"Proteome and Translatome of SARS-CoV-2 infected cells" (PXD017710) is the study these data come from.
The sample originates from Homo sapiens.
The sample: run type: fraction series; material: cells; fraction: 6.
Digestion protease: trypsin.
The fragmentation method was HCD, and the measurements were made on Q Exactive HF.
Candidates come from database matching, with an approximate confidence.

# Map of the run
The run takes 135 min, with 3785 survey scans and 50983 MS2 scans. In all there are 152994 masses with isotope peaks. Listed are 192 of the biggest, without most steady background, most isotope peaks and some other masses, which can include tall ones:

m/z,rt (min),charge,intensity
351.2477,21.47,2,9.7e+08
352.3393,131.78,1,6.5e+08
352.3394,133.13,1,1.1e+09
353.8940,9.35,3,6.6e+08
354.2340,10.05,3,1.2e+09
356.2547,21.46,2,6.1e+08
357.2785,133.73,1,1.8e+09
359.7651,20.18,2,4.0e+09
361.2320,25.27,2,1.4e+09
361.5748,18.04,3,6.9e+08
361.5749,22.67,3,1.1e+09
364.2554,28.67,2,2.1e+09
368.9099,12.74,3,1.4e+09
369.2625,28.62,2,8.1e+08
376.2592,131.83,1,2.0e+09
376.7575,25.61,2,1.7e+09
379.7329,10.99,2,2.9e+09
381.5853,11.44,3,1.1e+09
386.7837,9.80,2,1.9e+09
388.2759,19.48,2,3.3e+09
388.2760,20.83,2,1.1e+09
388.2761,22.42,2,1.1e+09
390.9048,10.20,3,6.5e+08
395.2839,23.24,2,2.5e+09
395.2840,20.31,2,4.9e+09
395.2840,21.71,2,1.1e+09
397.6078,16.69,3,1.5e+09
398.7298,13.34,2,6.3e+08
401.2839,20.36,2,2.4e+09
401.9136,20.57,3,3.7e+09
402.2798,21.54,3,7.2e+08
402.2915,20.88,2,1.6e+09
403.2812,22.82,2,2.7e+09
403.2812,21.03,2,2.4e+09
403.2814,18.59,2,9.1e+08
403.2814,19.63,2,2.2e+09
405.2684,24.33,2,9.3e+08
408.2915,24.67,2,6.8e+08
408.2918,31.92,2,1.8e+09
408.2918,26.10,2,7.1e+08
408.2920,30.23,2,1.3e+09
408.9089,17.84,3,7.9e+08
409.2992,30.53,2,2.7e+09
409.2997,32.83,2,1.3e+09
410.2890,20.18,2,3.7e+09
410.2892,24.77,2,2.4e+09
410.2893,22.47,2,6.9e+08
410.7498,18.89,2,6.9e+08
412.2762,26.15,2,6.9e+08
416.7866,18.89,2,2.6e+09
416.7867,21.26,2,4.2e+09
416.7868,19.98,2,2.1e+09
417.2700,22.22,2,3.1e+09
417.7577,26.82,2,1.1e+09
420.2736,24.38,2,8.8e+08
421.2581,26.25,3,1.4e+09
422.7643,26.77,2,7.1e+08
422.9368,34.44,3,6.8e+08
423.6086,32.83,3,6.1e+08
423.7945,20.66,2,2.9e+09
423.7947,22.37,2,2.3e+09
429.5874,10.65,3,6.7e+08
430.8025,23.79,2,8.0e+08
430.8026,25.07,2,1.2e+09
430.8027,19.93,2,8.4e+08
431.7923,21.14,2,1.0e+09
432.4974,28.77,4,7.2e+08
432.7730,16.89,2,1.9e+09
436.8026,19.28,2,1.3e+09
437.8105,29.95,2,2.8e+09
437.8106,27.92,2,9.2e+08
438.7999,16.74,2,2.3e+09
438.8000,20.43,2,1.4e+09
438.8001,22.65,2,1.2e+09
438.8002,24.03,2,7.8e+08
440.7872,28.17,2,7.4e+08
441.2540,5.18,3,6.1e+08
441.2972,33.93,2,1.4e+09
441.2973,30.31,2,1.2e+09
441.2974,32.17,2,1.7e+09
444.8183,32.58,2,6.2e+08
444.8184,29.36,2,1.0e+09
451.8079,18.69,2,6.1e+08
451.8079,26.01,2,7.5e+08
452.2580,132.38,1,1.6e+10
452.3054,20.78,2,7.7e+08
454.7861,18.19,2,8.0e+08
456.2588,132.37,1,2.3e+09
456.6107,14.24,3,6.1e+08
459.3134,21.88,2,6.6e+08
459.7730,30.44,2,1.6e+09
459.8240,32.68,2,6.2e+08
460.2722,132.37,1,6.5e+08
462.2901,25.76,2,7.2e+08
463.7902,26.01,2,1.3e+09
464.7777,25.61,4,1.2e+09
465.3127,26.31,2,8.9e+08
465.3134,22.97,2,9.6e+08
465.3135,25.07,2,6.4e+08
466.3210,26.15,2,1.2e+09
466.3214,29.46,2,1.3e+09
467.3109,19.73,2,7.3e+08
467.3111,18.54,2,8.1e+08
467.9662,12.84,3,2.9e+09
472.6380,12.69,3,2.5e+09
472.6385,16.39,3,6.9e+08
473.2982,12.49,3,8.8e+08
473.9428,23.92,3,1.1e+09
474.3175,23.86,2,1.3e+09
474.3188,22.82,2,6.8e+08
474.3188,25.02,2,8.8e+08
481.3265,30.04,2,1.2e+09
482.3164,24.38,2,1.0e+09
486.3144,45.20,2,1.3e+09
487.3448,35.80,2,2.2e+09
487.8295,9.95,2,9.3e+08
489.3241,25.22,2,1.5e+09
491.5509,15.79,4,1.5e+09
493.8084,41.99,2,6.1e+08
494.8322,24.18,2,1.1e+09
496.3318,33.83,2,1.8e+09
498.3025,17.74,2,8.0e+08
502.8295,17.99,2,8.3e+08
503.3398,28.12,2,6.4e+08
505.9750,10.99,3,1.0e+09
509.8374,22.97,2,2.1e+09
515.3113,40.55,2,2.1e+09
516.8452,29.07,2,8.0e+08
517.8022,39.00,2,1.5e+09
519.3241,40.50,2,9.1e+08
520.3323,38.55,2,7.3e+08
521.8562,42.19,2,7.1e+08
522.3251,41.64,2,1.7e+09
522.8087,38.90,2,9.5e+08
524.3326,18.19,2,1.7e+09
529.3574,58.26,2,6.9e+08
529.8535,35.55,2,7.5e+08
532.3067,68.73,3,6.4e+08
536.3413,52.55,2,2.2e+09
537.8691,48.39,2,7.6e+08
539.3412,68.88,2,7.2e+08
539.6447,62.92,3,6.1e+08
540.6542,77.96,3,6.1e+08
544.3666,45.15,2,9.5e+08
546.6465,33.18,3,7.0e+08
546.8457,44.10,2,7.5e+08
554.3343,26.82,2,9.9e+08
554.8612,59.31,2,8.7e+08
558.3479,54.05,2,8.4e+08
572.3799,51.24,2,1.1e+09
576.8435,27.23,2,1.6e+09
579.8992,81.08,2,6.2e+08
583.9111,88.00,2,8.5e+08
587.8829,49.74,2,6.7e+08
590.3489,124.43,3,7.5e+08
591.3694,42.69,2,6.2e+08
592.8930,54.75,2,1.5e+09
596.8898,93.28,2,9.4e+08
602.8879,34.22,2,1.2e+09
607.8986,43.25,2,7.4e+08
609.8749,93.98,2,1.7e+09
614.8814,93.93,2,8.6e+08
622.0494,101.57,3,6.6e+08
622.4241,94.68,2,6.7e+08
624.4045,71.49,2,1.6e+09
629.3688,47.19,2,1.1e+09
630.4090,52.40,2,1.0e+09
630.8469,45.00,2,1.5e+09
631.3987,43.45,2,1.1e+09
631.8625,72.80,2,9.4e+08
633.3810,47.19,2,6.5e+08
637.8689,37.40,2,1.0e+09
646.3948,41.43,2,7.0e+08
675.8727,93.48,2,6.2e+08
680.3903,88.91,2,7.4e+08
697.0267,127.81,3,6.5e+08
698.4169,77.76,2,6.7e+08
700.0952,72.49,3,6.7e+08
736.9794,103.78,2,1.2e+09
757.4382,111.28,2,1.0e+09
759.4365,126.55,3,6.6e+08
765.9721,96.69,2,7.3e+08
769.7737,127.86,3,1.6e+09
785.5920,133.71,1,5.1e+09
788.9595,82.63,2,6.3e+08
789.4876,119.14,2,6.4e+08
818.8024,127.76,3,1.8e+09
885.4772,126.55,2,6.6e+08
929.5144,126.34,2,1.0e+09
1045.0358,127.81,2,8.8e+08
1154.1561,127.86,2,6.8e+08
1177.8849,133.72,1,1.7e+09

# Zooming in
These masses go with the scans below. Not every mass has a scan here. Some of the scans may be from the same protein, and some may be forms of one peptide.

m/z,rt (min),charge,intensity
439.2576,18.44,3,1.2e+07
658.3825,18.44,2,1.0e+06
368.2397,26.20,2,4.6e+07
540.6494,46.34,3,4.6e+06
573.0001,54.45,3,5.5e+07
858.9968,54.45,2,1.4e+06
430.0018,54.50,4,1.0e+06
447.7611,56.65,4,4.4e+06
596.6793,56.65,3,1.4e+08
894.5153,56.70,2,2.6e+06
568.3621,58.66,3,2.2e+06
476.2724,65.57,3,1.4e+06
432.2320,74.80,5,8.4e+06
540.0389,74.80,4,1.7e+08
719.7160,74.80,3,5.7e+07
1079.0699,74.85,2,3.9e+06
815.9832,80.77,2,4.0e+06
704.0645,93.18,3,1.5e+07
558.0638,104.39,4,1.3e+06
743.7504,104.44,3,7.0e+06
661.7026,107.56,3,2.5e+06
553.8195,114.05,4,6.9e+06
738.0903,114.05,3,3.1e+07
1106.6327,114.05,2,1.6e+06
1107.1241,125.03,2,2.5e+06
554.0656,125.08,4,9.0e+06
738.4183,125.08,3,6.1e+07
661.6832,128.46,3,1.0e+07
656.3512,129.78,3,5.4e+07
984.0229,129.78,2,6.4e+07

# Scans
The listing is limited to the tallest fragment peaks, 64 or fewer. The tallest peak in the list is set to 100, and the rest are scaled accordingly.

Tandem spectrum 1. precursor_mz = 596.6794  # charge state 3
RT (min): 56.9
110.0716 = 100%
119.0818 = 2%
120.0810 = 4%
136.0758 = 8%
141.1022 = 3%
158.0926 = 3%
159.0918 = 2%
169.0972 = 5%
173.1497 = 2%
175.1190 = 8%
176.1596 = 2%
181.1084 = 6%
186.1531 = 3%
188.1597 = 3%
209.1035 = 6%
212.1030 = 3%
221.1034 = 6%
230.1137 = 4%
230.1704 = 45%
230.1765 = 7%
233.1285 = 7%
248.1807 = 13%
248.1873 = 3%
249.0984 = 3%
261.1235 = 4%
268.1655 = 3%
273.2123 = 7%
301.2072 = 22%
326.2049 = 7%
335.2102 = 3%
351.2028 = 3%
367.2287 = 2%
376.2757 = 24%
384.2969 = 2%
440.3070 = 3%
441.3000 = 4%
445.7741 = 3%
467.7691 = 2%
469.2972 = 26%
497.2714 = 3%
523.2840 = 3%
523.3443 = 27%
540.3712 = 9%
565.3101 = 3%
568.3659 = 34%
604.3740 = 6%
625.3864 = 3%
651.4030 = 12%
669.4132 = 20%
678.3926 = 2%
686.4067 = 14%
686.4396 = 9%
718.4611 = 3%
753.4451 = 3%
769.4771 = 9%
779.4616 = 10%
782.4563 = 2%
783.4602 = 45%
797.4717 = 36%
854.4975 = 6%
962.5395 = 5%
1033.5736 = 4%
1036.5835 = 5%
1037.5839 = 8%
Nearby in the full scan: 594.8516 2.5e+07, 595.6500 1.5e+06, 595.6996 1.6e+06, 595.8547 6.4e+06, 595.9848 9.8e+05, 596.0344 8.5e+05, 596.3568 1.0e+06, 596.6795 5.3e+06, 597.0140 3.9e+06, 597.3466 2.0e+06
Fragment ions:
110.0716 → immonium H
120.0810 → immonium F
136.0758 → immonium Y
141.1022 → PA-28 internal
169.0972 → PA internal
181.1084 → HA-28 internal
209.1035 → HA internal
212.1030 → TQ-18 internal
230.1137 → TQ internal
230.1704 → whole tag
233.1285 → PY-28 internal
261.1235 → PY internal
268.1655 → PAV internal
273.2123 → a(1)
301.2072 → b(1)
376.2757 → y(1)
441.3000 → a(3)
467.7691 → b(7)^2
469.2972 → b(3)
497.2714 → PAVTQ internal
523.3443 → y(2)
540.3712 → a(4)
568.3659 → b(4)
651.4030 → b(5)-18
669.4132 → b(5)
686.4067 → y(3)
769.4771 → a(6)
779.4616 → b(6)-18
783.4602 → y(4)
797.4717 → b(6)
854.4975 → y(5)
Match: (+229.16)-APAVTQHAPYFK(+229.16) [99%]
Protein: Thioredoxin-dependent peroxide reductase, mitochondrial (PRDX3, P30048)

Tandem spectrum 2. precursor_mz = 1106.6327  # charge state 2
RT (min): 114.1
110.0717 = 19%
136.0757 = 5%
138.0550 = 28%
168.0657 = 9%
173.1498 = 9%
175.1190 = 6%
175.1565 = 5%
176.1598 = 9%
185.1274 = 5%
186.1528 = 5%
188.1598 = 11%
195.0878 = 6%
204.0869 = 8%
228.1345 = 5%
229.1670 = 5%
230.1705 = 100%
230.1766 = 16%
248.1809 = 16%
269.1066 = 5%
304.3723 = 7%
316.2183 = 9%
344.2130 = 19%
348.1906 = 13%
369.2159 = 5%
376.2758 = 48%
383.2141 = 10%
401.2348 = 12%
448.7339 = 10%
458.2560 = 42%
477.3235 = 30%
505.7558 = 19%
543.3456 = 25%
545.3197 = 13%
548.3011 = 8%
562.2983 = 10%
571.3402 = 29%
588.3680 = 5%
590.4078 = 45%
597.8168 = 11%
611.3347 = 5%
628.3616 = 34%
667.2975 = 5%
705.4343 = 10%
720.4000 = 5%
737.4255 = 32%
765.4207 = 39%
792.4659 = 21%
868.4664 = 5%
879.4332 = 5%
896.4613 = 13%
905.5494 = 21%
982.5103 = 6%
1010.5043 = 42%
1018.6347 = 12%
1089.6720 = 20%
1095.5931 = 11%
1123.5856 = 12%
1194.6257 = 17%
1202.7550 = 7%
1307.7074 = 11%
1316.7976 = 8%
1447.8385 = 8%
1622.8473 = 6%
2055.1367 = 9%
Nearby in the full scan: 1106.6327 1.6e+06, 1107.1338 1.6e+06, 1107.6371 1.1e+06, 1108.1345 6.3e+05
Fragment ions:
110.0717 → immonium H
185.1274 → IA internal
195.0878 → GH internal
228.1345 → NI internal
230.1705 → whole tag
269.1066 → HM internal
316.2183 → a(1)
344.2130 → b(1)
376.2758 → y(1)
401.2348 → b(2)
458.2560 → b(3)
477.3235 → y(2)
505.7558 → b(8)^2
543.3456 → a(4)
562.2983 → b(9)^2
571.3402 → b(4)
590.4078 → y(3)
597.8168 → b(10)^2
611.3347 → b(5)-17
628.3616 → b(5)
705.4343 → y(4)
737.4255 → a(6)
765.4207 → b(6)
792.4659 → y(5)
868.4664 → b(15)^2
879.4332 → b(7)-17
896.4613 → b(7)
905.5494 → y(6)
982.5103 → a(8)
1010.5043 → b(8)
1018.6347 → y(7)
1089.6720 → y(8)
1095.5931 → a(9)
1123.5856 → b(9)
1194.6257 → b(10)
1202.7550 → y(9)
1307.7074 → b(11)
1316.7976 → y(10)
1447.8385 → y(11)
1622.8473 → b(14)
Match: (+229.16)-NGGLGHMNIALLSDLTK(+229.16) [99%]
Protein: Thioredoxin-dependent peroxide reductase, mitochondrial (PRDX3, P30048)

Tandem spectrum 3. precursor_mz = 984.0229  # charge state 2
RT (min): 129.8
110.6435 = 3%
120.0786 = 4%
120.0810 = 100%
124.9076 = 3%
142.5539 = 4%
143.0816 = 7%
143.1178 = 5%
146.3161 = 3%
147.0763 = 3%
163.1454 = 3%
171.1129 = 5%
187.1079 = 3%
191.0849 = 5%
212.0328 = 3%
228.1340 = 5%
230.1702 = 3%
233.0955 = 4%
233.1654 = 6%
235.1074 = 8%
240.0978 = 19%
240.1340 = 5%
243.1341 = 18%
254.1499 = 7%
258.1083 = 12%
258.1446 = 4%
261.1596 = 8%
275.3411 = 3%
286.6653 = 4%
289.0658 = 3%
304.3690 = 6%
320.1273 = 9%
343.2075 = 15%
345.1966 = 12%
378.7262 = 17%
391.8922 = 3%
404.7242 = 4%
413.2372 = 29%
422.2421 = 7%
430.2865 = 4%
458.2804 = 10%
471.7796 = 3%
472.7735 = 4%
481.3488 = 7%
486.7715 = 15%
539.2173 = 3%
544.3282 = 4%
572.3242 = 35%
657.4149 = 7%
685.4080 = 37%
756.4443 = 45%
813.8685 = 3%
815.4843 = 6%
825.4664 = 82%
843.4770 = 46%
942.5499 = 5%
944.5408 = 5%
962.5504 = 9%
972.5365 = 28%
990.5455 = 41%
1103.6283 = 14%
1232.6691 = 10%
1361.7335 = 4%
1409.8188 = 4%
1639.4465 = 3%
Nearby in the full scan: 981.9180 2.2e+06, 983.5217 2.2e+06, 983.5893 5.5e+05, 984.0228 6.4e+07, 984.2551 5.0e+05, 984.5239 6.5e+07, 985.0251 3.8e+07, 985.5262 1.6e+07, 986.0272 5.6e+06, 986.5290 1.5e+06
Fragment ions:
120.0810 → immonium F
143.1178 → VA-28 internal
171.1129 → VA internal
187.1079 → VS internal
228.1340 → IN internal
230.1702 → whole tag
233.0955 → y(2)-18
233.1654 → FI-28 internal
235.1074 → SF internal
240.0978 → EQ-18 internal
240.1340 → AVS-18 internal
243.1341 → IE internal
258.1083 → EQ internal
258.1446 → AVS internal
261.1596 → FI internal
320.1273 → y(3)-18
345.1966 → b(1)
430.2865 → a(2)
458.2804 → b(2)
544.3282 → a(3)
572.3242 → b(3)
657.4149 → a(4)
685.4080 → b(4)
756.4443 → b(5)
815.4843 → a(6)
825.4664 → b(6)-18
843.4770 → b(6)
962.5504 → a(7)
972.5365 → b(7)-18
990.5455 → b(7)
1103.6283 → b(8)
1232.6691 → b(9)
Match: (+229.16)-DINLASFIEQVAVSMT [99%]
Protein: Pterin-4-alpha-carbinolamine dehydratase (PCBD1, P61457)

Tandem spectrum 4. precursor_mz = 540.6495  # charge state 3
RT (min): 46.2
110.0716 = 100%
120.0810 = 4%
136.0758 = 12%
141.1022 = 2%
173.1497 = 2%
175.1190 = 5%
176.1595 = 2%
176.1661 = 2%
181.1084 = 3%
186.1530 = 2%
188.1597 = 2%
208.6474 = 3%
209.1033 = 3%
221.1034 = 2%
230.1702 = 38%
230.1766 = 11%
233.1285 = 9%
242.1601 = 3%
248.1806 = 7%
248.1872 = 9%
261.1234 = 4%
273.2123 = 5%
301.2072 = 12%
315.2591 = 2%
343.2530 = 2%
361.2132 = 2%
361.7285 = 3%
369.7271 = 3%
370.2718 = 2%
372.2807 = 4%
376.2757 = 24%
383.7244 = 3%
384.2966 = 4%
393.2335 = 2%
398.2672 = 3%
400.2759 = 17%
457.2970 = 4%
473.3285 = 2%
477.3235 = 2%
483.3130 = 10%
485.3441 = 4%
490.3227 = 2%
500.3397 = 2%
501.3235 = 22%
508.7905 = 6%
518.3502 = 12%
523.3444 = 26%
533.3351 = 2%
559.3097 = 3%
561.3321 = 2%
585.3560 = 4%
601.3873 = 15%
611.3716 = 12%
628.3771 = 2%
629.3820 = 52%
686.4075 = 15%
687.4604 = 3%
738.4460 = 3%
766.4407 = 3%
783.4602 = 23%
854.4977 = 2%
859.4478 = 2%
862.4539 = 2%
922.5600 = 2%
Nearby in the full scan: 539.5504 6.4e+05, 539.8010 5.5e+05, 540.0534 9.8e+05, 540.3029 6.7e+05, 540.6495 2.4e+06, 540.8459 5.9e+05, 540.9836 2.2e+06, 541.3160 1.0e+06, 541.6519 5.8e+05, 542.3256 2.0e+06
Compared with scan 1, the neutral mass is about 168.09 Da lighter. Shared peaks include that scan's b(1), y(1), y(2), y(3), y(4) and y(5). Moved by the same mass, divided by the ion's charge: that scan's b(4) to 400.2759 (b(2) here), b(5) to 501.3235 (b(3) here), b(6) to 629.3820 (b(4) here), b(7)^2 to 383.7244 (b(5)^2 here).
Fragment ions:
110.0716 → immonium H
120.0810 → immonium F
136.0758 → immonium Y
181.1084 → HA-28 internal
209.1033 → HA internal
230.1702 → whole tag
233.1285 → PY-28 internal
261.1234 → PY internal
273.2123 → a(1)
301.2072 → b(1)
372.2807 → a(2)
376.2757 → y(1)
383.7244 → b(5)^2
400.2759 → b(2)
473.3285 → a(3)
483.3130 → b(3)-18
501.3235 → b(3)
523.3444 → y(2)
601.3873 → a(4)
611.3716 → b(4)-18
629.3820 → b(4)
686.4075 → y(3)
738.4460 → a(5)
766.4407 → b(5)
783.4602 → y(4)
854.4977 → y(5)
Match: (+229.16)-AVTQHAPYFK(+229.16) [99%]
Protein: Thioredoxin-dependent peroxide reductase, mitochondrial (PRDX3, P30048)

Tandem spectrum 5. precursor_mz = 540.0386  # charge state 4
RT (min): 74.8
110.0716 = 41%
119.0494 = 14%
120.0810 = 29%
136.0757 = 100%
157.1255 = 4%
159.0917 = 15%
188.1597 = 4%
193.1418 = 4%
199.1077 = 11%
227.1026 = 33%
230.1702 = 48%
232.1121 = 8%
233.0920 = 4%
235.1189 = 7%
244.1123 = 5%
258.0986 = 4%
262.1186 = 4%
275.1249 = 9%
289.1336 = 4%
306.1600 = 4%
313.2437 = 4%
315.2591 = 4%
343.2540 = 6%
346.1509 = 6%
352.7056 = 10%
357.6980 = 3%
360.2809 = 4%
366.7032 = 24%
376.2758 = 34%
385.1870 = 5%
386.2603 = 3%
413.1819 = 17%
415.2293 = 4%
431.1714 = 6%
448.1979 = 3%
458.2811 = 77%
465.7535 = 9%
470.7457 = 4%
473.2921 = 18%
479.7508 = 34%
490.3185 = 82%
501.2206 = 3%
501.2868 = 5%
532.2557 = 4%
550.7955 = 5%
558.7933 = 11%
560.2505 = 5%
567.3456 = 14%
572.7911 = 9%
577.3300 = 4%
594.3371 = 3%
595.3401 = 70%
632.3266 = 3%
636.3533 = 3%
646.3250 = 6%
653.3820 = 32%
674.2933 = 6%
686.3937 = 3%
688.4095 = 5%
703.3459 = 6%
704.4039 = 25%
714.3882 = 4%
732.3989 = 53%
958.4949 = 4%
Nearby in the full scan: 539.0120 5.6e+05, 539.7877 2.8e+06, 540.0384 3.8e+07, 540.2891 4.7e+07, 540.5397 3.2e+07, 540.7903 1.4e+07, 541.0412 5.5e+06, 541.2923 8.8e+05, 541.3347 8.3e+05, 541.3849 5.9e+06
Fragment ions:
110.0716 → immonium H
120.0810 → immonium F
136.0757 → immonium Y
159.0917 → immonium W
199.1077 → PE-28 internal
227.1026 → PE internal
230.1702 → whole tag
235.1189 → HP internal
262.1186 → FN internal
275.1249 → HH internal
315.2591 → a(1)
343.2540 → b(1)
357.6980 → b(4)-18^2
366.7032 → b(4)^2
376.2758 → y(1)
413.1819 → PEW internal
415.2293 → b(5)^2
448.1979 → WFN internal
458.2811 → b(2)
470.7457 → b(6)-18^2
473.2921 → y(2)-17
479.7508 → b(6)^2
490.3185 → y(2)
501.2206 → HHPE internal
560.2505 → PEWF internal
567.3456 → a(3)
572.7911 → b(7)^2
577.3300 → b(3)-18
595.3401 → b(3)
636.3533 → y(3)-17
646.3250 → b(8)^2
653.3820 → y(3)
674.2933 → PEWFN internal
703.3459 → b(9)^2
704.4039 → a(4)
714.3882 → b(4)-18
732.3989 → b(4)
958.4949 → b(6)
Match: (+229.16)-LDHHPEWFNVYNK(+229.16) [99%]
Protein: Pterin-4-alpha-carbinolamine dehydratase (PCBD1, P61457)

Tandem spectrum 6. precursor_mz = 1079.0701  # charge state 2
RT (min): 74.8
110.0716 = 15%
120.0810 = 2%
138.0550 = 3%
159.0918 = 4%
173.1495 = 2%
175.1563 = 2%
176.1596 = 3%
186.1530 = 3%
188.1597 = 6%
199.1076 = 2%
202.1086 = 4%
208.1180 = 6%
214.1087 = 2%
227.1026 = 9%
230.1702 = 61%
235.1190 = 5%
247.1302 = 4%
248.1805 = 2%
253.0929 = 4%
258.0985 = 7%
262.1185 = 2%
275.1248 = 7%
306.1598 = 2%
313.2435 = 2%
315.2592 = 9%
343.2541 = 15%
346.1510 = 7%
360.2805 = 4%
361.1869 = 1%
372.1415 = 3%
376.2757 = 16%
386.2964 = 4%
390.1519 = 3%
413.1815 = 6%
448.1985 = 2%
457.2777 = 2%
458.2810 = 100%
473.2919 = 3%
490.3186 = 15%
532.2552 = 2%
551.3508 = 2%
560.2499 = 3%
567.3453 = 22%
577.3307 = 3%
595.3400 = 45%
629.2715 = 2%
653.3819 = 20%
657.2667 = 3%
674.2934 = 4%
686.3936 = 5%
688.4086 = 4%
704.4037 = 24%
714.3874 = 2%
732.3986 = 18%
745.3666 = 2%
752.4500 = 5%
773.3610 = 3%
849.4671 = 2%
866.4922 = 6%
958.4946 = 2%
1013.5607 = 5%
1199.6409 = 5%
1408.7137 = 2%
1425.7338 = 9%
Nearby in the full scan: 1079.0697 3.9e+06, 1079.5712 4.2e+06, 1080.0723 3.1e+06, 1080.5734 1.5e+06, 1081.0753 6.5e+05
The same neutral mass as scan 5, in a different charge state and at about the same time. Recurring here: that scan's b(1), b(2), b(3), b(4), b(6), y(1), y(2) and y(3).
Fragment ions:
110.0716 → immonium H
120.0810 → immonium F
159.0918 → immonium W
199.1076 → PE-28 internal
227.1026 → PE internal
230.1702 → whole tag
235.1190 → HP internal
247.1302 → HH-28 internal
253.0929 → DH internal
262.1185 → FN internal
275.1248 → HH internal
315.2592 → a(1)
343.2541 → b(1)
361.1869 → FNV internal
376.2757 → y(1)
390.1519 → DHH internal
413.1815 → PEW internal
448.1985 → WFN internal
458.2810 → b(2)
473.2919 → y(2)-17
490.3186 → y(2)
560.2499 → PEWF internal
567.3453 → a(3)
577.3307 → b(3)-18
595.3400 → b(3)
653.3819 → y(3)
674.2934 → PEWFN internal
704.4037 → a(4)
714.3874 → b(4)-18
732.3986 → b(4)
752.4500 → y(4)
773.3610 → PEWFNV internal
849.4671 → y(5)-17
866.4922 → y(5)
958.4946 → b(6)
1013.5607 → y(6)
1199.6409 → y(7)
1408.7137 → y(9)-17
1425.7338 → y(9)
Match: (+229.16)-LDHHPEWFNVYNK(+229.16) [99%]
Protein: Pterin-4-alpha-carbinolamine dehydratase (PCBD1, P61457)

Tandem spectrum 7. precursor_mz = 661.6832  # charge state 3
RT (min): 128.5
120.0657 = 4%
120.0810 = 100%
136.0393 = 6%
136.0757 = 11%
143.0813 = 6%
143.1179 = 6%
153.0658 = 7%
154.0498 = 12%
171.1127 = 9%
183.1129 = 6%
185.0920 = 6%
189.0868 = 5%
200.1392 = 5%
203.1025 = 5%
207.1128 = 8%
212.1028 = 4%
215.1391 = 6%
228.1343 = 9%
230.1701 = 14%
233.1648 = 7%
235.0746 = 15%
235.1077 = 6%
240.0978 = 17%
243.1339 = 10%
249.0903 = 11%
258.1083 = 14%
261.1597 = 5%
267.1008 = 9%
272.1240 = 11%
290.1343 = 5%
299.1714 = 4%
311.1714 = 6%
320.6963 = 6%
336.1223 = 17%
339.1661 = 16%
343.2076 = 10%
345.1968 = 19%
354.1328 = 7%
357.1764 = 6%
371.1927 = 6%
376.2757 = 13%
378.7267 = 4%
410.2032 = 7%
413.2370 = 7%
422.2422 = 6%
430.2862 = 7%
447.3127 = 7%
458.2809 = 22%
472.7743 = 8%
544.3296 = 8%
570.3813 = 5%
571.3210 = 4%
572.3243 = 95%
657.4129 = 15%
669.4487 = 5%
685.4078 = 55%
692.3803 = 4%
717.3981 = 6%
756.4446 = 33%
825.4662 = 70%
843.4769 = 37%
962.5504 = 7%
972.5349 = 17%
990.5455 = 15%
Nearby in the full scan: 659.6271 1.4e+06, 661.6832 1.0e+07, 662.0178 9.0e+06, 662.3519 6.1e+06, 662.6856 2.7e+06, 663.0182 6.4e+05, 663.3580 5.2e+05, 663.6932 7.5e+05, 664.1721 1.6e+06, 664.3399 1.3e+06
Compared with scan 3, the neutral mass is about 16.00 Da heavier. Recurring here: scan 3's b(1), b(2), b(3), b(4), b(5), b(6) and b(7).
Fragment ions:
120.0657 → y(1)
120.0810 → immonium F
143.1179 → VA-28 internal
171.1127 → VA internal
200.1392 → IN-28 internal
203.1025 → y(2)-64
207.1128 → SF-28 internal
215.1391 → IE-28 internal
228.1343 → IN internal
230.1701 → whole tag
233.1648 → FI-28 internal
235.0746 → SM(+15.99) internal
235.1077 → SF internal
240.0978 → EQ-18 internal
243.1339 → IE internal
249.0903 → y(2)-18
258.1083 → EQ internal
261.1597 → FI internal
267.1008 → y(2)
290.1343 → y(3)-64
299.1714 → NLA internal
336.1223 → y(3)-18
339.1661 → EQV-18 internal
345.1968 → b(1)
354.1328 → y(3)
357.1764 → EQV internal
371.1927 → IEQ internal
430.2862 → a(2)
458.2809 → b(2)
544.3296 → a(3)
572.3243 → b(3)
657.4129 → a(4)
685.4078 → b(4)
756.4446 → b(5)
825.4662 → b(6)-18
843.4769 → b(6)
962.5504 → a(7)
972.5349 → b(7)-18
990.5455 → b(7)
Match: (+229.16)-DINLASFIEQVAVSM(+15.99)T [99%]
Protein: Pterin-4-alpha-carbinolamine dehydratase (PCBD1, P61457)

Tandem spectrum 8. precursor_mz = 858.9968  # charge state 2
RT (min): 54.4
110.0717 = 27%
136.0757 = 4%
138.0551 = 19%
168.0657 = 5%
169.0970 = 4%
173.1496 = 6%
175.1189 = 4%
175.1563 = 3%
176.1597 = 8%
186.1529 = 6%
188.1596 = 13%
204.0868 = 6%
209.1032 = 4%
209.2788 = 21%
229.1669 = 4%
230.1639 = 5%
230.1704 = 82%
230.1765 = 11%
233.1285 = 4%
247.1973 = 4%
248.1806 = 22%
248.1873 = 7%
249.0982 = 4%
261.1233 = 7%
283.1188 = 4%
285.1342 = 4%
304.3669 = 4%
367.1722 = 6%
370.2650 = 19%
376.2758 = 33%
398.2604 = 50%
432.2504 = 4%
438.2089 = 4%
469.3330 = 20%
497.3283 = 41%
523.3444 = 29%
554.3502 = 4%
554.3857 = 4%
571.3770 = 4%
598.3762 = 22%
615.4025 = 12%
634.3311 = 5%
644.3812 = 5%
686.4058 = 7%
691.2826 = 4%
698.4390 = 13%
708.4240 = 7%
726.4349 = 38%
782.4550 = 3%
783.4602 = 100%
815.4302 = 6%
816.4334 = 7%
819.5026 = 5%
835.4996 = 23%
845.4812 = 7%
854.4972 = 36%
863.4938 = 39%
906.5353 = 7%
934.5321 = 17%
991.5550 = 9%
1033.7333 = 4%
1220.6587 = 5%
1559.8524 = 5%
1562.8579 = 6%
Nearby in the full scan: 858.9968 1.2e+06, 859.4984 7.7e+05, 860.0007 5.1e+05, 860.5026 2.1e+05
Compared with scan 1, this peptide measures about 71.04 Da lighter. Recurring here: scan 1's y(1), y(2), y(3), y(4) and y(5). Moved by the same mass, divided by the ion's charge: that scan's b(3) to 398.2604 (b(2) here), b(4) to 497.3283 (b(3) here), b(5) to 598.3762 (b(4) here), b(6) to 726.4349 (b(5) here), b(7)^2 to 432.2504 (b(6)^2 here).
Fragment ions:
110.0717 → immonium H
136.0757 → immonium Y
169.0970 → AP internal
209.1032 → HA internal
230.1704 → whole tag
233.1285 → PY-28 internal
261.1233 → PY internal
367.1722 → TQH internal
370.2650 → a(2)
376.2758 → y(1)
398.2604 → b(2)
432.2504 → b(6)^2
438.2089 → TQHA internal
469.3330 → a(3)
497.3283 → b(3)
523.3444 → y(2)
598.3762 → b(4)
686.4058 → y(3)
698.4390 → a(5)
708.4240 → b(5)-18
726.4349 → b(5)
783.4602 → y(4)
835.4996 → a(6)
845.4812 → b(6)-18
854.4972 → y(5)
863.4938 → b(6)
906.5353 → a(7)
934.5321 → b(7)
991.5550 → y(6)
1220.6587 → y(8)
Match: (+229.16)-PAVTQHAPYFK(+229.16) [99%]
Protein: Thioredoxin-dependent peroxide reductase, mitochondrial (PRDX3, P30048)

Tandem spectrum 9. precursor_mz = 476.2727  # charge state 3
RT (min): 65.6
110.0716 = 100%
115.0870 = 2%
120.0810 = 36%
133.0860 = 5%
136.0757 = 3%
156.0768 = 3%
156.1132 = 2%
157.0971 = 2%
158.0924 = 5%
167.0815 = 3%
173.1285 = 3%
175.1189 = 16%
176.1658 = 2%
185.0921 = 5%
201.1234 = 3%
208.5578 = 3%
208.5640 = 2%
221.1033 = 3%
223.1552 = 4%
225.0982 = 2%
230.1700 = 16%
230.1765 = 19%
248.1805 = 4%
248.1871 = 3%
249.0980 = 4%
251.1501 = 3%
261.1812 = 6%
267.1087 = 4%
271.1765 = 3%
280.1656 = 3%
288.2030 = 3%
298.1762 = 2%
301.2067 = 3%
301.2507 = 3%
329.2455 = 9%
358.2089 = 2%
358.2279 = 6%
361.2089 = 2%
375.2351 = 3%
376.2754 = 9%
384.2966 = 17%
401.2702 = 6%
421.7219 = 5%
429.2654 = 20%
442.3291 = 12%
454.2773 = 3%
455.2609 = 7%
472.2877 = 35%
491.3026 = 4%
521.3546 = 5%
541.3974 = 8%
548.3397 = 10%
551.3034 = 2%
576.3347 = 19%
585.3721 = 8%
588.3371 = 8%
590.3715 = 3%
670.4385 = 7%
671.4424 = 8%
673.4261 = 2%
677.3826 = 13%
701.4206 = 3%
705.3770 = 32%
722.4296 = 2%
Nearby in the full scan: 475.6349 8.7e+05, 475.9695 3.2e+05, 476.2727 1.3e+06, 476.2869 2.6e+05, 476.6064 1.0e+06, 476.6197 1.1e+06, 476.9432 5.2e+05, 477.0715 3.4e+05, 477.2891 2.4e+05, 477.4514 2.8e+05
Fragment ions:
110.0716 → immonium H
120.0810 → immonium F
157.0971 → PS-28 internal
158.0924 → y(1)-17
167.0815 → PS-18 internal
173.1285 → SL-28 internal
175.1189 → y(1)
185.0921 → PS internal
201.1234 → SL internal
223.1552 → HL-28 internal
230.1700 → whole tag
249.0980 → EH-18 internal
251.1501 → HL internal
267.1087 → EH internal
271.1765 → y(2)-17
280.1656 → LPS-18 internal
288.2030 → y(2)
298.1762 → LPS internal
301.2067 → b(1)
358.2089 → y(3)-17
358.2279 → b(2)
375.2351 → y(3)
401.2702 → a(3)
421.7219 → b(6)^2
429.2654 → b(3)
454.2773 → y(4)-18
455.2609 → y(4)-17
472.2877 → y(4)
548.3397 → a(4)
576.3347 → b(4)
585.3721 → y(5)
677.3826 → a(5)
705.3770 → b(5)
722.4296 → y(6)
Match: (+229.16)-AGAFEHLPSLR [99%]
Protein: Trophoblast glycoprotein (TPBG, Q13641)

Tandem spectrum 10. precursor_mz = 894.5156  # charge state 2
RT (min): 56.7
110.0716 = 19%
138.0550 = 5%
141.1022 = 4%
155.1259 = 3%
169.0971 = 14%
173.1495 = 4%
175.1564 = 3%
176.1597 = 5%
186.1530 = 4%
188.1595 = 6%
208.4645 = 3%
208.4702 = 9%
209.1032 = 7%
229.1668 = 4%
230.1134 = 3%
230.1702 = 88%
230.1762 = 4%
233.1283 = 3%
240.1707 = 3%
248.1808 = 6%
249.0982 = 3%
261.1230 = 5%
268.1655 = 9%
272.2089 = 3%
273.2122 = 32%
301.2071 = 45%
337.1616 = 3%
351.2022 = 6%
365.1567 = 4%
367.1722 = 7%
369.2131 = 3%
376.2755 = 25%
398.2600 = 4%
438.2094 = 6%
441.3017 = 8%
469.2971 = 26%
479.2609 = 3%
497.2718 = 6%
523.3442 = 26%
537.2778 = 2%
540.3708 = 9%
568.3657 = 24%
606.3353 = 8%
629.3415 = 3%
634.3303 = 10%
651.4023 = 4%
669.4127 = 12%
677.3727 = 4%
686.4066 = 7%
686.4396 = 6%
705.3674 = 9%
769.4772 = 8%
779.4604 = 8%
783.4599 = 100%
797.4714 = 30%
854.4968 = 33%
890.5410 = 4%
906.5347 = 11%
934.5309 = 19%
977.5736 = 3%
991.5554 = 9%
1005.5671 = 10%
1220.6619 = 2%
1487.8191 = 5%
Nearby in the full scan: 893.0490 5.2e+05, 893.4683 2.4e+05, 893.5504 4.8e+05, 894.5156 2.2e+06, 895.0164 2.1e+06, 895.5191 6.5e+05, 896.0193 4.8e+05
Same neutral mass as scan 1, at another charge and at about the same time. Recurring here: that scan's b(4), b(5), b(6), y(1), y(2), y(3), y(4) and y(5).
Fragment ions:
110.0716 → immonium H
141.1022 → PA-28 internal
169.0971 → PA internal
209.1032 → HA internal
230.1134 → TQ internal
230.1702 → whole tag
233.1283 → PY-28 internal
261.1230 → PY internal
268.1655 → PAV internal
273.2122 → a(1)
301.2071 → b(1)
337.1616 → QHA internal
367.1722 → TQH internal
369.2131 → PAVT internal
376.2755 → y(1)
398.2600 → b(2)
438.2094 → TQHA internal
441.3017 → a(3)
469.2971 → b(3)
497.2718 → PAVTQ internal
523.3442 → y(2)
540.3708 → a(4)
568.3657 → b(4)
634.3303 → PAVTQH internal
651.4023 → b(5)-18
669.4127 → b(5)
686.4066 → y(3)
769.4772 → a(6)
779.4604 → b(6)-18
783.4599 → y(4)
797.4714 → b(6)
854.4968 → y(5)
906.5347 → a(7)
934.5309 → b(7)
977.5736 → a(8)
991.5554 → y(6)
1005.5671 → b(8)
1220.6619 → y(8)
1487.8191 → y(11)
Match: (+229.16)-APAVTQHAPYFK(+229.16) [99%]
Protein: Thioredoxin-dependent peroxide reductase, mitochondrial (PRDX3, P30048)

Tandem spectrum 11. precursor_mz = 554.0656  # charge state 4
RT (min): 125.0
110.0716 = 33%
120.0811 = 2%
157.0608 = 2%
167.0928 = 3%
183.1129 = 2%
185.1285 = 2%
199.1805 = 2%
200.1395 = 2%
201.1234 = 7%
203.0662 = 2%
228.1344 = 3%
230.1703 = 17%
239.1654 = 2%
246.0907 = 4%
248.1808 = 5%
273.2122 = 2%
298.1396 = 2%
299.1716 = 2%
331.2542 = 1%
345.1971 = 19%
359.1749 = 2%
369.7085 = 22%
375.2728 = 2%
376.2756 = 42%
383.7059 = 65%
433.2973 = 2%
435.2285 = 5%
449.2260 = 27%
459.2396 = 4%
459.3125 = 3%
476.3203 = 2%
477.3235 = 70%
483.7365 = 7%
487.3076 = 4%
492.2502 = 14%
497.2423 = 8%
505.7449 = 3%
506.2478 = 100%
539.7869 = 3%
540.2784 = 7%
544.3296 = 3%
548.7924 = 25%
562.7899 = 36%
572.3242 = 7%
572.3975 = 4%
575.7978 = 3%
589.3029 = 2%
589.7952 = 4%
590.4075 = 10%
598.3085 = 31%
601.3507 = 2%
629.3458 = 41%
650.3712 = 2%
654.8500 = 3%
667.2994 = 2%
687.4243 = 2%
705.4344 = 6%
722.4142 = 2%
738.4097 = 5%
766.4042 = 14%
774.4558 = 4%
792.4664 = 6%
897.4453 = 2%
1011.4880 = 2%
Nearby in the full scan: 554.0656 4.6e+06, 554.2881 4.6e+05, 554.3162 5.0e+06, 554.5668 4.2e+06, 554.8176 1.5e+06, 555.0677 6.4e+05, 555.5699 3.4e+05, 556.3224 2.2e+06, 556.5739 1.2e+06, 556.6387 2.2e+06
Against scan 2, this peptide measures about 0.98 Da heavier. Shared peaks include that scan's y(1), y(2), y(3), y(4) and y(5). Shifted by that mass: scan 2's b(1) to 345.1971, b(3) to 459.2396, b(4) to 572.3242, b(5) to 629.3458, b(6) to 766.4042.
Fragment ions:
110.0716 → immonium H
183.1129 → LS-18 internal
185.1285 → IA internal
200.1395 → NI-28 internal
201.1234 → LS internal
203.0662 → SD internal
228.1344 → NI internal
230.1703 → whole tag
239.1654 → y(2)^2
246.0907 → MN internal
299.1716 → NIA internal
345.1971 → b(1)
359.1749 → MNI internal
376.2756 → y(1)
383.7059 → b(6)^2
449.2260 → b(7)^2
459.2396 → b(3)
459.3125 → y(2)-18
477.3235 → y(2)
497.2423 → b(8)-18^2
506.2478 → b(8)^2
544.3296 → a(4)
562.7899 → b(9)^2
572.3242 → b(4)
572.3975 → y(3)-18
589.3029 → b(10)-18^2
589.7952 → b(10)-17^2
590.4075 → y(3)
598.3085 → b(10)^2
601.3507 → a(5)
629.3458 → b(5)
654.8500 → b(11)^2
687.4243 → y(4)-18
705.4344 → y(4)
738.4097 → a(6)
766.4042 → b(6)
774.4558 → y(5)-18
792.4664 → y(5)
897.4453 → b(7)
1011.4880 → b(8)
Match: (+229.16)-N(+0.98)GGLGHMNIALLSDLTK(+229.16) [99%]
Protein: Thioredoxin-dependent peroxide reductase, mitochondrial (PRDX3, P30048)

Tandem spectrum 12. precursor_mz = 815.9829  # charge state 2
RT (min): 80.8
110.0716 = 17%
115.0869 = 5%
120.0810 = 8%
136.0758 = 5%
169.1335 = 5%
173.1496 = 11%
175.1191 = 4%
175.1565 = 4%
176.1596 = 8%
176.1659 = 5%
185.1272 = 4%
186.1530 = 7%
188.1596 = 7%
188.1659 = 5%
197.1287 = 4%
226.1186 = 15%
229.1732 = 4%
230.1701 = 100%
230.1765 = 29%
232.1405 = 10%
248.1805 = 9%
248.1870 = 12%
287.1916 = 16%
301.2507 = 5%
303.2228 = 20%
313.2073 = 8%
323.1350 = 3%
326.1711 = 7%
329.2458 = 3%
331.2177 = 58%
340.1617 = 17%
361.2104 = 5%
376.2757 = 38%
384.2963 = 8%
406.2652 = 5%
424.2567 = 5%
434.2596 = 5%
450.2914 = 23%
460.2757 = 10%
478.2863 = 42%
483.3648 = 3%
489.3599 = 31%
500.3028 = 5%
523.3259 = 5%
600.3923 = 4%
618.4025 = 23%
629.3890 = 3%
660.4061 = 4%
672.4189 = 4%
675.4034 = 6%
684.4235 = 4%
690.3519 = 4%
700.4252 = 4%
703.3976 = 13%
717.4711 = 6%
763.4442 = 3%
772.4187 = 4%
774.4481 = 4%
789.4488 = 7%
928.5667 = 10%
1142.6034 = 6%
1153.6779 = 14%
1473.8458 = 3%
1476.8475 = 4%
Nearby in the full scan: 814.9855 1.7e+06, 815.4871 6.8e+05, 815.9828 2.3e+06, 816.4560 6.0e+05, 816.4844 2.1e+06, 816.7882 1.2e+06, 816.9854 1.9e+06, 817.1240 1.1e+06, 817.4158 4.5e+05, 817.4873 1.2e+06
Fragment ions:
120.0810 → immonium F
169.1335 → PV-28 internal
197.1287 → PV internal
226.1186 → PQ internal
230.1701 → whole tag
303.2228 → a(1)
326.1711 → PVE internal
331.2177 → b(1)
340.1617 → PQN internal
376.2757 → y(1)
450.2914 → a(2)
460.2757 → b(2)-18
478.2863 → b(2)
489.3599 → y(2)
600.3923 → y(3)-18
618.4025 → y(3)
675.4034 → a(4)
703.3976 → b(4)
717.4711 → y(4)
928.5667 → y(6)
1142.6034 → b(8)
1153.6779 → y(8)
Match: (+229.16)-TFPQNPVELK(+229.16) [99%]
Protein: Microtubule-actin cross-linking factor 1, isoforms 1/2/3/4/5 (MACF1, Q9UPN3)

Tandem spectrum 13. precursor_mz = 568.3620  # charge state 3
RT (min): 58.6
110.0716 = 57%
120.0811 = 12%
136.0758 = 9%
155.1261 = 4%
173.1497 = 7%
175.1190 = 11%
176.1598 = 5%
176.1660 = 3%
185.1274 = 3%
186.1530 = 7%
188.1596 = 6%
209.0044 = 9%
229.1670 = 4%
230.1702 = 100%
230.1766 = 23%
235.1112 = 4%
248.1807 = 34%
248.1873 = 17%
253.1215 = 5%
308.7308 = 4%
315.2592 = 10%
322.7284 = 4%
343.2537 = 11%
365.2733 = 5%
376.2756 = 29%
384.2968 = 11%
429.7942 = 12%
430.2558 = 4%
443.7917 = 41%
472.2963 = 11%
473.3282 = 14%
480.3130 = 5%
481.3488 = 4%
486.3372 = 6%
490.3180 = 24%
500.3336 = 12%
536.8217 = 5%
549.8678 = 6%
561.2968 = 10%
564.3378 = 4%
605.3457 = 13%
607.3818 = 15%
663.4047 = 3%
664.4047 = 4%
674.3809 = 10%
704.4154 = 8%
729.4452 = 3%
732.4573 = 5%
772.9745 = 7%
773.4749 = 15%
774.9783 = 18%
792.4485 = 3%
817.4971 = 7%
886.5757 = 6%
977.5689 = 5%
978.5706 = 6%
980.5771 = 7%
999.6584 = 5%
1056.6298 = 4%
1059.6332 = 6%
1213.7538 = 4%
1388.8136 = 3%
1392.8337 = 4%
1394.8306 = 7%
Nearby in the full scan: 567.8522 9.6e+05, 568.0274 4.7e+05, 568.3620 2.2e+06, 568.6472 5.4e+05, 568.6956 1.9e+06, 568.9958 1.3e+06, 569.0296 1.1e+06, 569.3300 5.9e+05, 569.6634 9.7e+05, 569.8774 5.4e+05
Fragment ions:
230.1702 → whole tag
322.7284 → b(2)^2
376.2756 → y(1)
443.7917 → b(4)^2
490.3180 → y(2)
500.3336 → b(5)^2
549.8678 → b(6)^2
605.3457 → y(3)
607.3818 → b(7)^2
664.4047 → b(8)^2
704.4154 → y(4)
817.4971 → y(5)
886.5757 → b(4)
999.6584 → b(5)
1059.6332 → y(7)
1213.7538 → b(7)
Match: (+229.16)-GK(+229.16)LELVDNK(+229.16) [99%]
Protein: Serine/threonine-protein kinase PRP4 homolog (PRP4K, Q13523)

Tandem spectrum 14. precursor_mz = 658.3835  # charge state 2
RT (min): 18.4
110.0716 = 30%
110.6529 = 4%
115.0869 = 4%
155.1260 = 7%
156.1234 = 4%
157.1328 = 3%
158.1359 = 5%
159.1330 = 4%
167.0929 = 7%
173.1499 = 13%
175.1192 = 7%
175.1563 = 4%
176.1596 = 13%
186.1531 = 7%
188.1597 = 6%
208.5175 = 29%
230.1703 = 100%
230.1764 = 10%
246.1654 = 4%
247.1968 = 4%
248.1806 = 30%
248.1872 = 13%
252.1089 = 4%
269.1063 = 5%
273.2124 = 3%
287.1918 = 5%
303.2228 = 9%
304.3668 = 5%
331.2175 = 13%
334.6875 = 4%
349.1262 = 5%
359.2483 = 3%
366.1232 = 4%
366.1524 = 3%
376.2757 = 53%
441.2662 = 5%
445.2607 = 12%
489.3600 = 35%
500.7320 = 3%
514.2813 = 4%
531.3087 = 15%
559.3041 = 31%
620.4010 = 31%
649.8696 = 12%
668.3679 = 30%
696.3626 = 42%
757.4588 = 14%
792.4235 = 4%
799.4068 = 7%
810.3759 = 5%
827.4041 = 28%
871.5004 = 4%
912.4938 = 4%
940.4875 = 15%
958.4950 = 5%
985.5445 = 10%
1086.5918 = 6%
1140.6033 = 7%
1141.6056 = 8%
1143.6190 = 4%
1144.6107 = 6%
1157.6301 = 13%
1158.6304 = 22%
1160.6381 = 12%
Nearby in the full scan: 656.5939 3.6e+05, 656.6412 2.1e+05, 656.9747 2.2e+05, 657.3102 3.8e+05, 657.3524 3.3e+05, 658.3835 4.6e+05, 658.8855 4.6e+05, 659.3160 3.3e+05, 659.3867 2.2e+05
Fragment ions:
110.0716 → immonium H
230.1703 → whole tag
252.1089 → NH internal
269.1063 → HM internal
303.2228 → a(1)
331.2175 → b(1)
359.2483 → y(1)-17
366.1524 → NNH internal
376.2757 → y(1)
445.2607 → b(2)
489.3600 → y(2)
531.3087 → a(3)
559.3041 → b(3)
620.4010 → y(3)
649.8696 → prec-17^2
668.3679 → a(4)
696.3626 → b(4)
757.4588 → y(4)
799.4068 → a(5)
810.3759 → b(5)-17
827.4041 → b(5)
871.5004 → y(5)
912.4938 → a(6)
940.4875 → b(6)
985.5445 → y(6)
Match: (+229.16)-TNNHMLK(+229.16) [99%]
Protein: Serine/threonine-protein kinase PRP4 homolog (PRP4K, Q13523)

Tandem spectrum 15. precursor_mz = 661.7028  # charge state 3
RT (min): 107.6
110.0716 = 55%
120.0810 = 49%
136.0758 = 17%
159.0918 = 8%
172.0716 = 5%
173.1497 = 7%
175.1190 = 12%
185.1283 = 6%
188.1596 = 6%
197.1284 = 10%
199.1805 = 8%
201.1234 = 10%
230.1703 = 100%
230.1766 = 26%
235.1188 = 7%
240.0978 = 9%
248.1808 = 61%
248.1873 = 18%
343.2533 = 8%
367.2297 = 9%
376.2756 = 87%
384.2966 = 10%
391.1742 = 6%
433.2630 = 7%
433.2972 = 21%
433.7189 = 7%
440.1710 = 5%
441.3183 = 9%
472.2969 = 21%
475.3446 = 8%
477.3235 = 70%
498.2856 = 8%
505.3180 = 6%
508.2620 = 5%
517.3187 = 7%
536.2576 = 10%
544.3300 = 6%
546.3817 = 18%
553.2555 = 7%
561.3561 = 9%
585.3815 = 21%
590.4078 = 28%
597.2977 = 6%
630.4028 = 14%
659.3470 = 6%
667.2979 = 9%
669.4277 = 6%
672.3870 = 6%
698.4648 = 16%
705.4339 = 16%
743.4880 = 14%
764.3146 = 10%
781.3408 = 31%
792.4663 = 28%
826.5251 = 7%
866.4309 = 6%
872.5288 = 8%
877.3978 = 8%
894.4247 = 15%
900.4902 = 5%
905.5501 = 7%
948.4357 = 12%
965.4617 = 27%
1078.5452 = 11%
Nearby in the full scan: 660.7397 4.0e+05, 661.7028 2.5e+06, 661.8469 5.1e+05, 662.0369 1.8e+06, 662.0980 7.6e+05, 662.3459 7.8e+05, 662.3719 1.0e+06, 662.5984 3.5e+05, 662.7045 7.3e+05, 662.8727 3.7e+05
Relative to scan 2, the neutral mass is about 229.16 Da lighter. Recurring here: that scan's y(1), y(2), y(3), y(4), y(5) and y(6). Shifted by that mass, divided by the ion's charge: scan 2's b(2) to 172.0716, b(6) to 536.2576, b(7) to 667.2979, b(8) to 781.3408, b(8)^2 to 391.1742.
Fragment ions:
110.0716 → immonium H
172.0716 → b(2)
185.1283 → IA internal
201.1234 → LS internal
230.1703 → whole tag
376.2756 → y(1)
391.1742 → b(8)^2
440.1710 → GHMN internal
477.3235 → y(2)
508.2620 → a(6)
536.2576 → b(6)
590.4078 → y(3)
667.2979 → b(7)
705.4339 → y(4)
764.3146 → b(8)-17
781.3408 → b(8)
792.4663 → y(5)
866.4309 → a(9)
877.3978 → b(9)-17
894.4247 → b(9)
905.5501 → y(6)
948.4357 → b(10)-17
965.4617 → b(10)
1078.5452 → b(11)
Match: NGGLGHMNIALLSDLTK(+229.16) [99%]
Protein: Thioredoxin-dependent peroxide reductase, mitochondrial (PRDX3, P30048)

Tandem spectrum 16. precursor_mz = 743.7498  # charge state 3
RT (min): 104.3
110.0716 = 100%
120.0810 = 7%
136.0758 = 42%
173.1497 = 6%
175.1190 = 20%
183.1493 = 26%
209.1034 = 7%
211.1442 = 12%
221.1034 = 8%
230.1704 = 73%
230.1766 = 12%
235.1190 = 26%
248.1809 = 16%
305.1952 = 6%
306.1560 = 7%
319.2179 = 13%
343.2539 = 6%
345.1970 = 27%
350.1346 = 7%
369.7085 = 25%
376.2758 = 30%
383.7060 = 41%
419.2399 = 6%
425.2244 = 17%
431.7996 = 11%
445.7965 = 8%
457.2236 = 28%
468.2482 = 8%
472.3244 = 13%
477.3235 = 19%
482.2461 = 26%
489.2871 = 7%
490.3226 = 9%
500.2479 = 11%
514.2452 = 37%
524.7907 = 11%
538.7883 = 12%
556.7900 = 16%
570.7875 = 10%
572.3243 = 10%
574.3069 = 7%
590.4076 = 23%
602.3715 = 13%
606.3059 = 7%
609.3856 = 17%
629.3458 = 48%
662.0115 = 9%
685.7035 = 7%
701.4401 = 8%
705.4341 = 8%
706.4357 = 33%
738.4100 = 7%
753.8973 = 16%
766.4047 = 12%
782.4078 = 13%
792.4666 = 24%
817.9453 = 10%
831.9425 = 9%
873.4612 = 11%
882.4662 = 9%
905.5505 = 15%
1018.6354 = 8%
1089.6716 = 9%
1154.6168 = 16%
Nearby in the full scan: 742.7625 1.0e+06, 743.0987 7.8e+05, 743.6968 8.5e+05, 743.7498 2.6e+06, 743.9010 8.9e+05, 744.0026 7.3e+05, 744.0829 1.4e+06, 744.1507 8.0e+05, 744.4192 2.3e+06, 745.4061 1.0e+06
Against scan 11, the neutral mass is about 15.99 Da heavier. Recurring here: that scan's b(5), b(6), b(6)^2, y(1), y(2), y(3), y(4) and y(5). Shifted by that mass, divided by the ion's charge: scan 11's b(7)^2 to 457.2236, b(8)^2 to 514.2452, b(9)^2 to 570.7875, b(10)^2 to 606.3059.
Fragment ions:
110.0716 → immonium H
230.1704 → whole tag
345.1970 → b(1)
376.2758 → y(1)
383.7060 → b(6)^2
457.2236 → b(7)^2
477.3235 → y(2)
514.2452 → b(8)^2
570.7875 → b(9)^2
572.3243 → b(4)
590.4076 → y(3)
606.3059 → b(10)^2
629.3458 → b(5)
705.4341 → y(4)
738.4100 → a(6)
753.8973 → b(13)-18^2
766.4047 → b(6)
792.4666 → y(5)
905.5505 → y(6)
1018.6354 → y(7)
1089.6716 → y(8)
Match: (+229.16)-N(+0.98)GGLGHM(+15.99)NIALLSDLTK(+229.16) [99%]
Protein: Thioredoxin-dependent peroxide reductase, mitochondrial (PRDX3, P30048)

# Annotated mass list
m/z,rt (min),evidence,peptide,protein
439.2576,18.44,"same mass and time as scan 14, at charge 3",(+229.16)-TNNHMLK(+229.16),PRP4K
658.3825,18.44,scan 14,(+229.16)-TNNHMLK(+229.16),PRP4K
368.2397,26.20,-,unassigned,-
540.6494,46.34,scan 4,(+229.16)-AVTQHAPYFK(+229.16),PRDX3
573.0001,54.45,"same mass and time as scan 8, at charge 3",(+229.16)-PAVTQHAPYFK(+229.16),PRDX3
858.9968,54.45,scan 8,(+229.16)-PAVTQHAPYFK(+229.16),PRDX3
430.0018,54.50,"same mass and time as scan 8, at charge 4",(+229.16)-PAVTQHAPYFK(+229.16),PRDX3
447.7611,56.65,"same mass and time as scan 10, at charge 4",(+229.16)-APAVTQHAPYFK(+229.16),PRDX3
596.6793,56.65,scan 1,(+229.16)-APAVTQHAPYFK(+229.16),PRDX3
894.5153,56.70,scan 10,(+229.16)-APAVTQHAPYFK(+229.16),PRDX3
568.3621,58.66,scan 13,(+229.16)-GK(+229.16)LELVDNK(+229.16),PRP4K
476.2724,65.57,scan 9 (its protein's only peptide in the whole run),(+229.16)-AGAFEHLPSLR,TPBG (rests on one peptide)
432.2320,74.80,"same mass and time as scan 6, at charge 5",(+229.16)-LDHHPEWFNVYNK(+229.16),PCBD1
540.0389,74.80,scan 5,(+229.16)-LDHHPEWFNVYNK(+229.16),PCBD1
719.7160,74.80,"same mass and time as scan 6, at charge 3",(+229.16)-LDHHPEWFNVYNK(+229.16),PCBD1
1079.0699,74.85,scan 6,(+229.16)-LDHHPEWFNVYNK(+229.16),PCBD1
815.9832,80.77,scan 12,(+229.16)-TFPQNPVELK(+229.16),MACF1
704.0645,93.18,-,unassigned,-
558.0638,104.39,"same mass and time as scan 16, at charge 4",(+229.16)-N(+0.98)GGLGHM(+15.99)NIALLSDLTK(+229.16),PRDX3
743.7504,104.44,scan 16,(+229.16)-N(+0.98)GGLGHM(+15.99)NIALLSDLTK(+229.16),PRDX3
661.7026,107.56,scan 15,NGGLGHMNIALLSDLTK(+229.16),PRDX3
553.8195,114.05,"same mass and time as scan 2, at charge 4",(+229.16)-NGGLGHMNIALLSDLTK(+229.16),PRDX3
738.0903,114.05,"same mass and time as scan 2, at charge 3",(+229.16)-NGGLGHMNIALLSDLTK(+229.16),PRDX3
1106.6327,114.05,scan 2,(+229.16)-NGGLGHMNIALLSDLTK(+229.16),PRDX3
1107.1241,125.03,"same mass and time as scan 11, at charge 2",(+229.16)-N(+0.98)GGLGHMNIALLSDLTK(+229.16),PRDX3
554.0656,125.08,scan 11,(+229.16)-N(+0.98)GGLGHMNIALLSDLTK(+229.16),PRDX3
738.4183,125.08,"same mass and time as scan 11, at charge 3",(+229.16)-N(+0.98)GGLGHMNIALLSDLTK(+229.16),PRDX3
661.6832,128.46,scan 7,(+229.16)-DINLASFIEQVAVSM(+15.99)T,PCBD1
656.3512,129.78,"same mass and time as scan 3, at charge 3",(+229.16)-DINLASFIEQVAVSMT,PCBD1
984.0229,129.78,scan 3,(+229.16)-DINLASFIEQVAVSMT,PCBD1

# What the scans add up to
- Scans 1, 2, 4, 8, 10, 11, 15 and 16: 4 peptides of Thioredoxin-dependent peroxide reductase, mitochondrial (PRDX3, P30048). These scans cover residues 62-73 and 150-166 of its 256 residues.
- Scans 3, 5, 6 and 7: 2 peptides of Pterin-4-alpha-carbinolamine dehydratase (PCBD1, P61457). These scans cover residues 60-72 and 89-104 of its 104 residues.
- Scans 13 and 14: 2 peptides of Serine/threonine-protein kinase PRP4 homolog (PRP4K, Q13523). These scans cover residues 169-177 and 893-899 of its 1007 residues.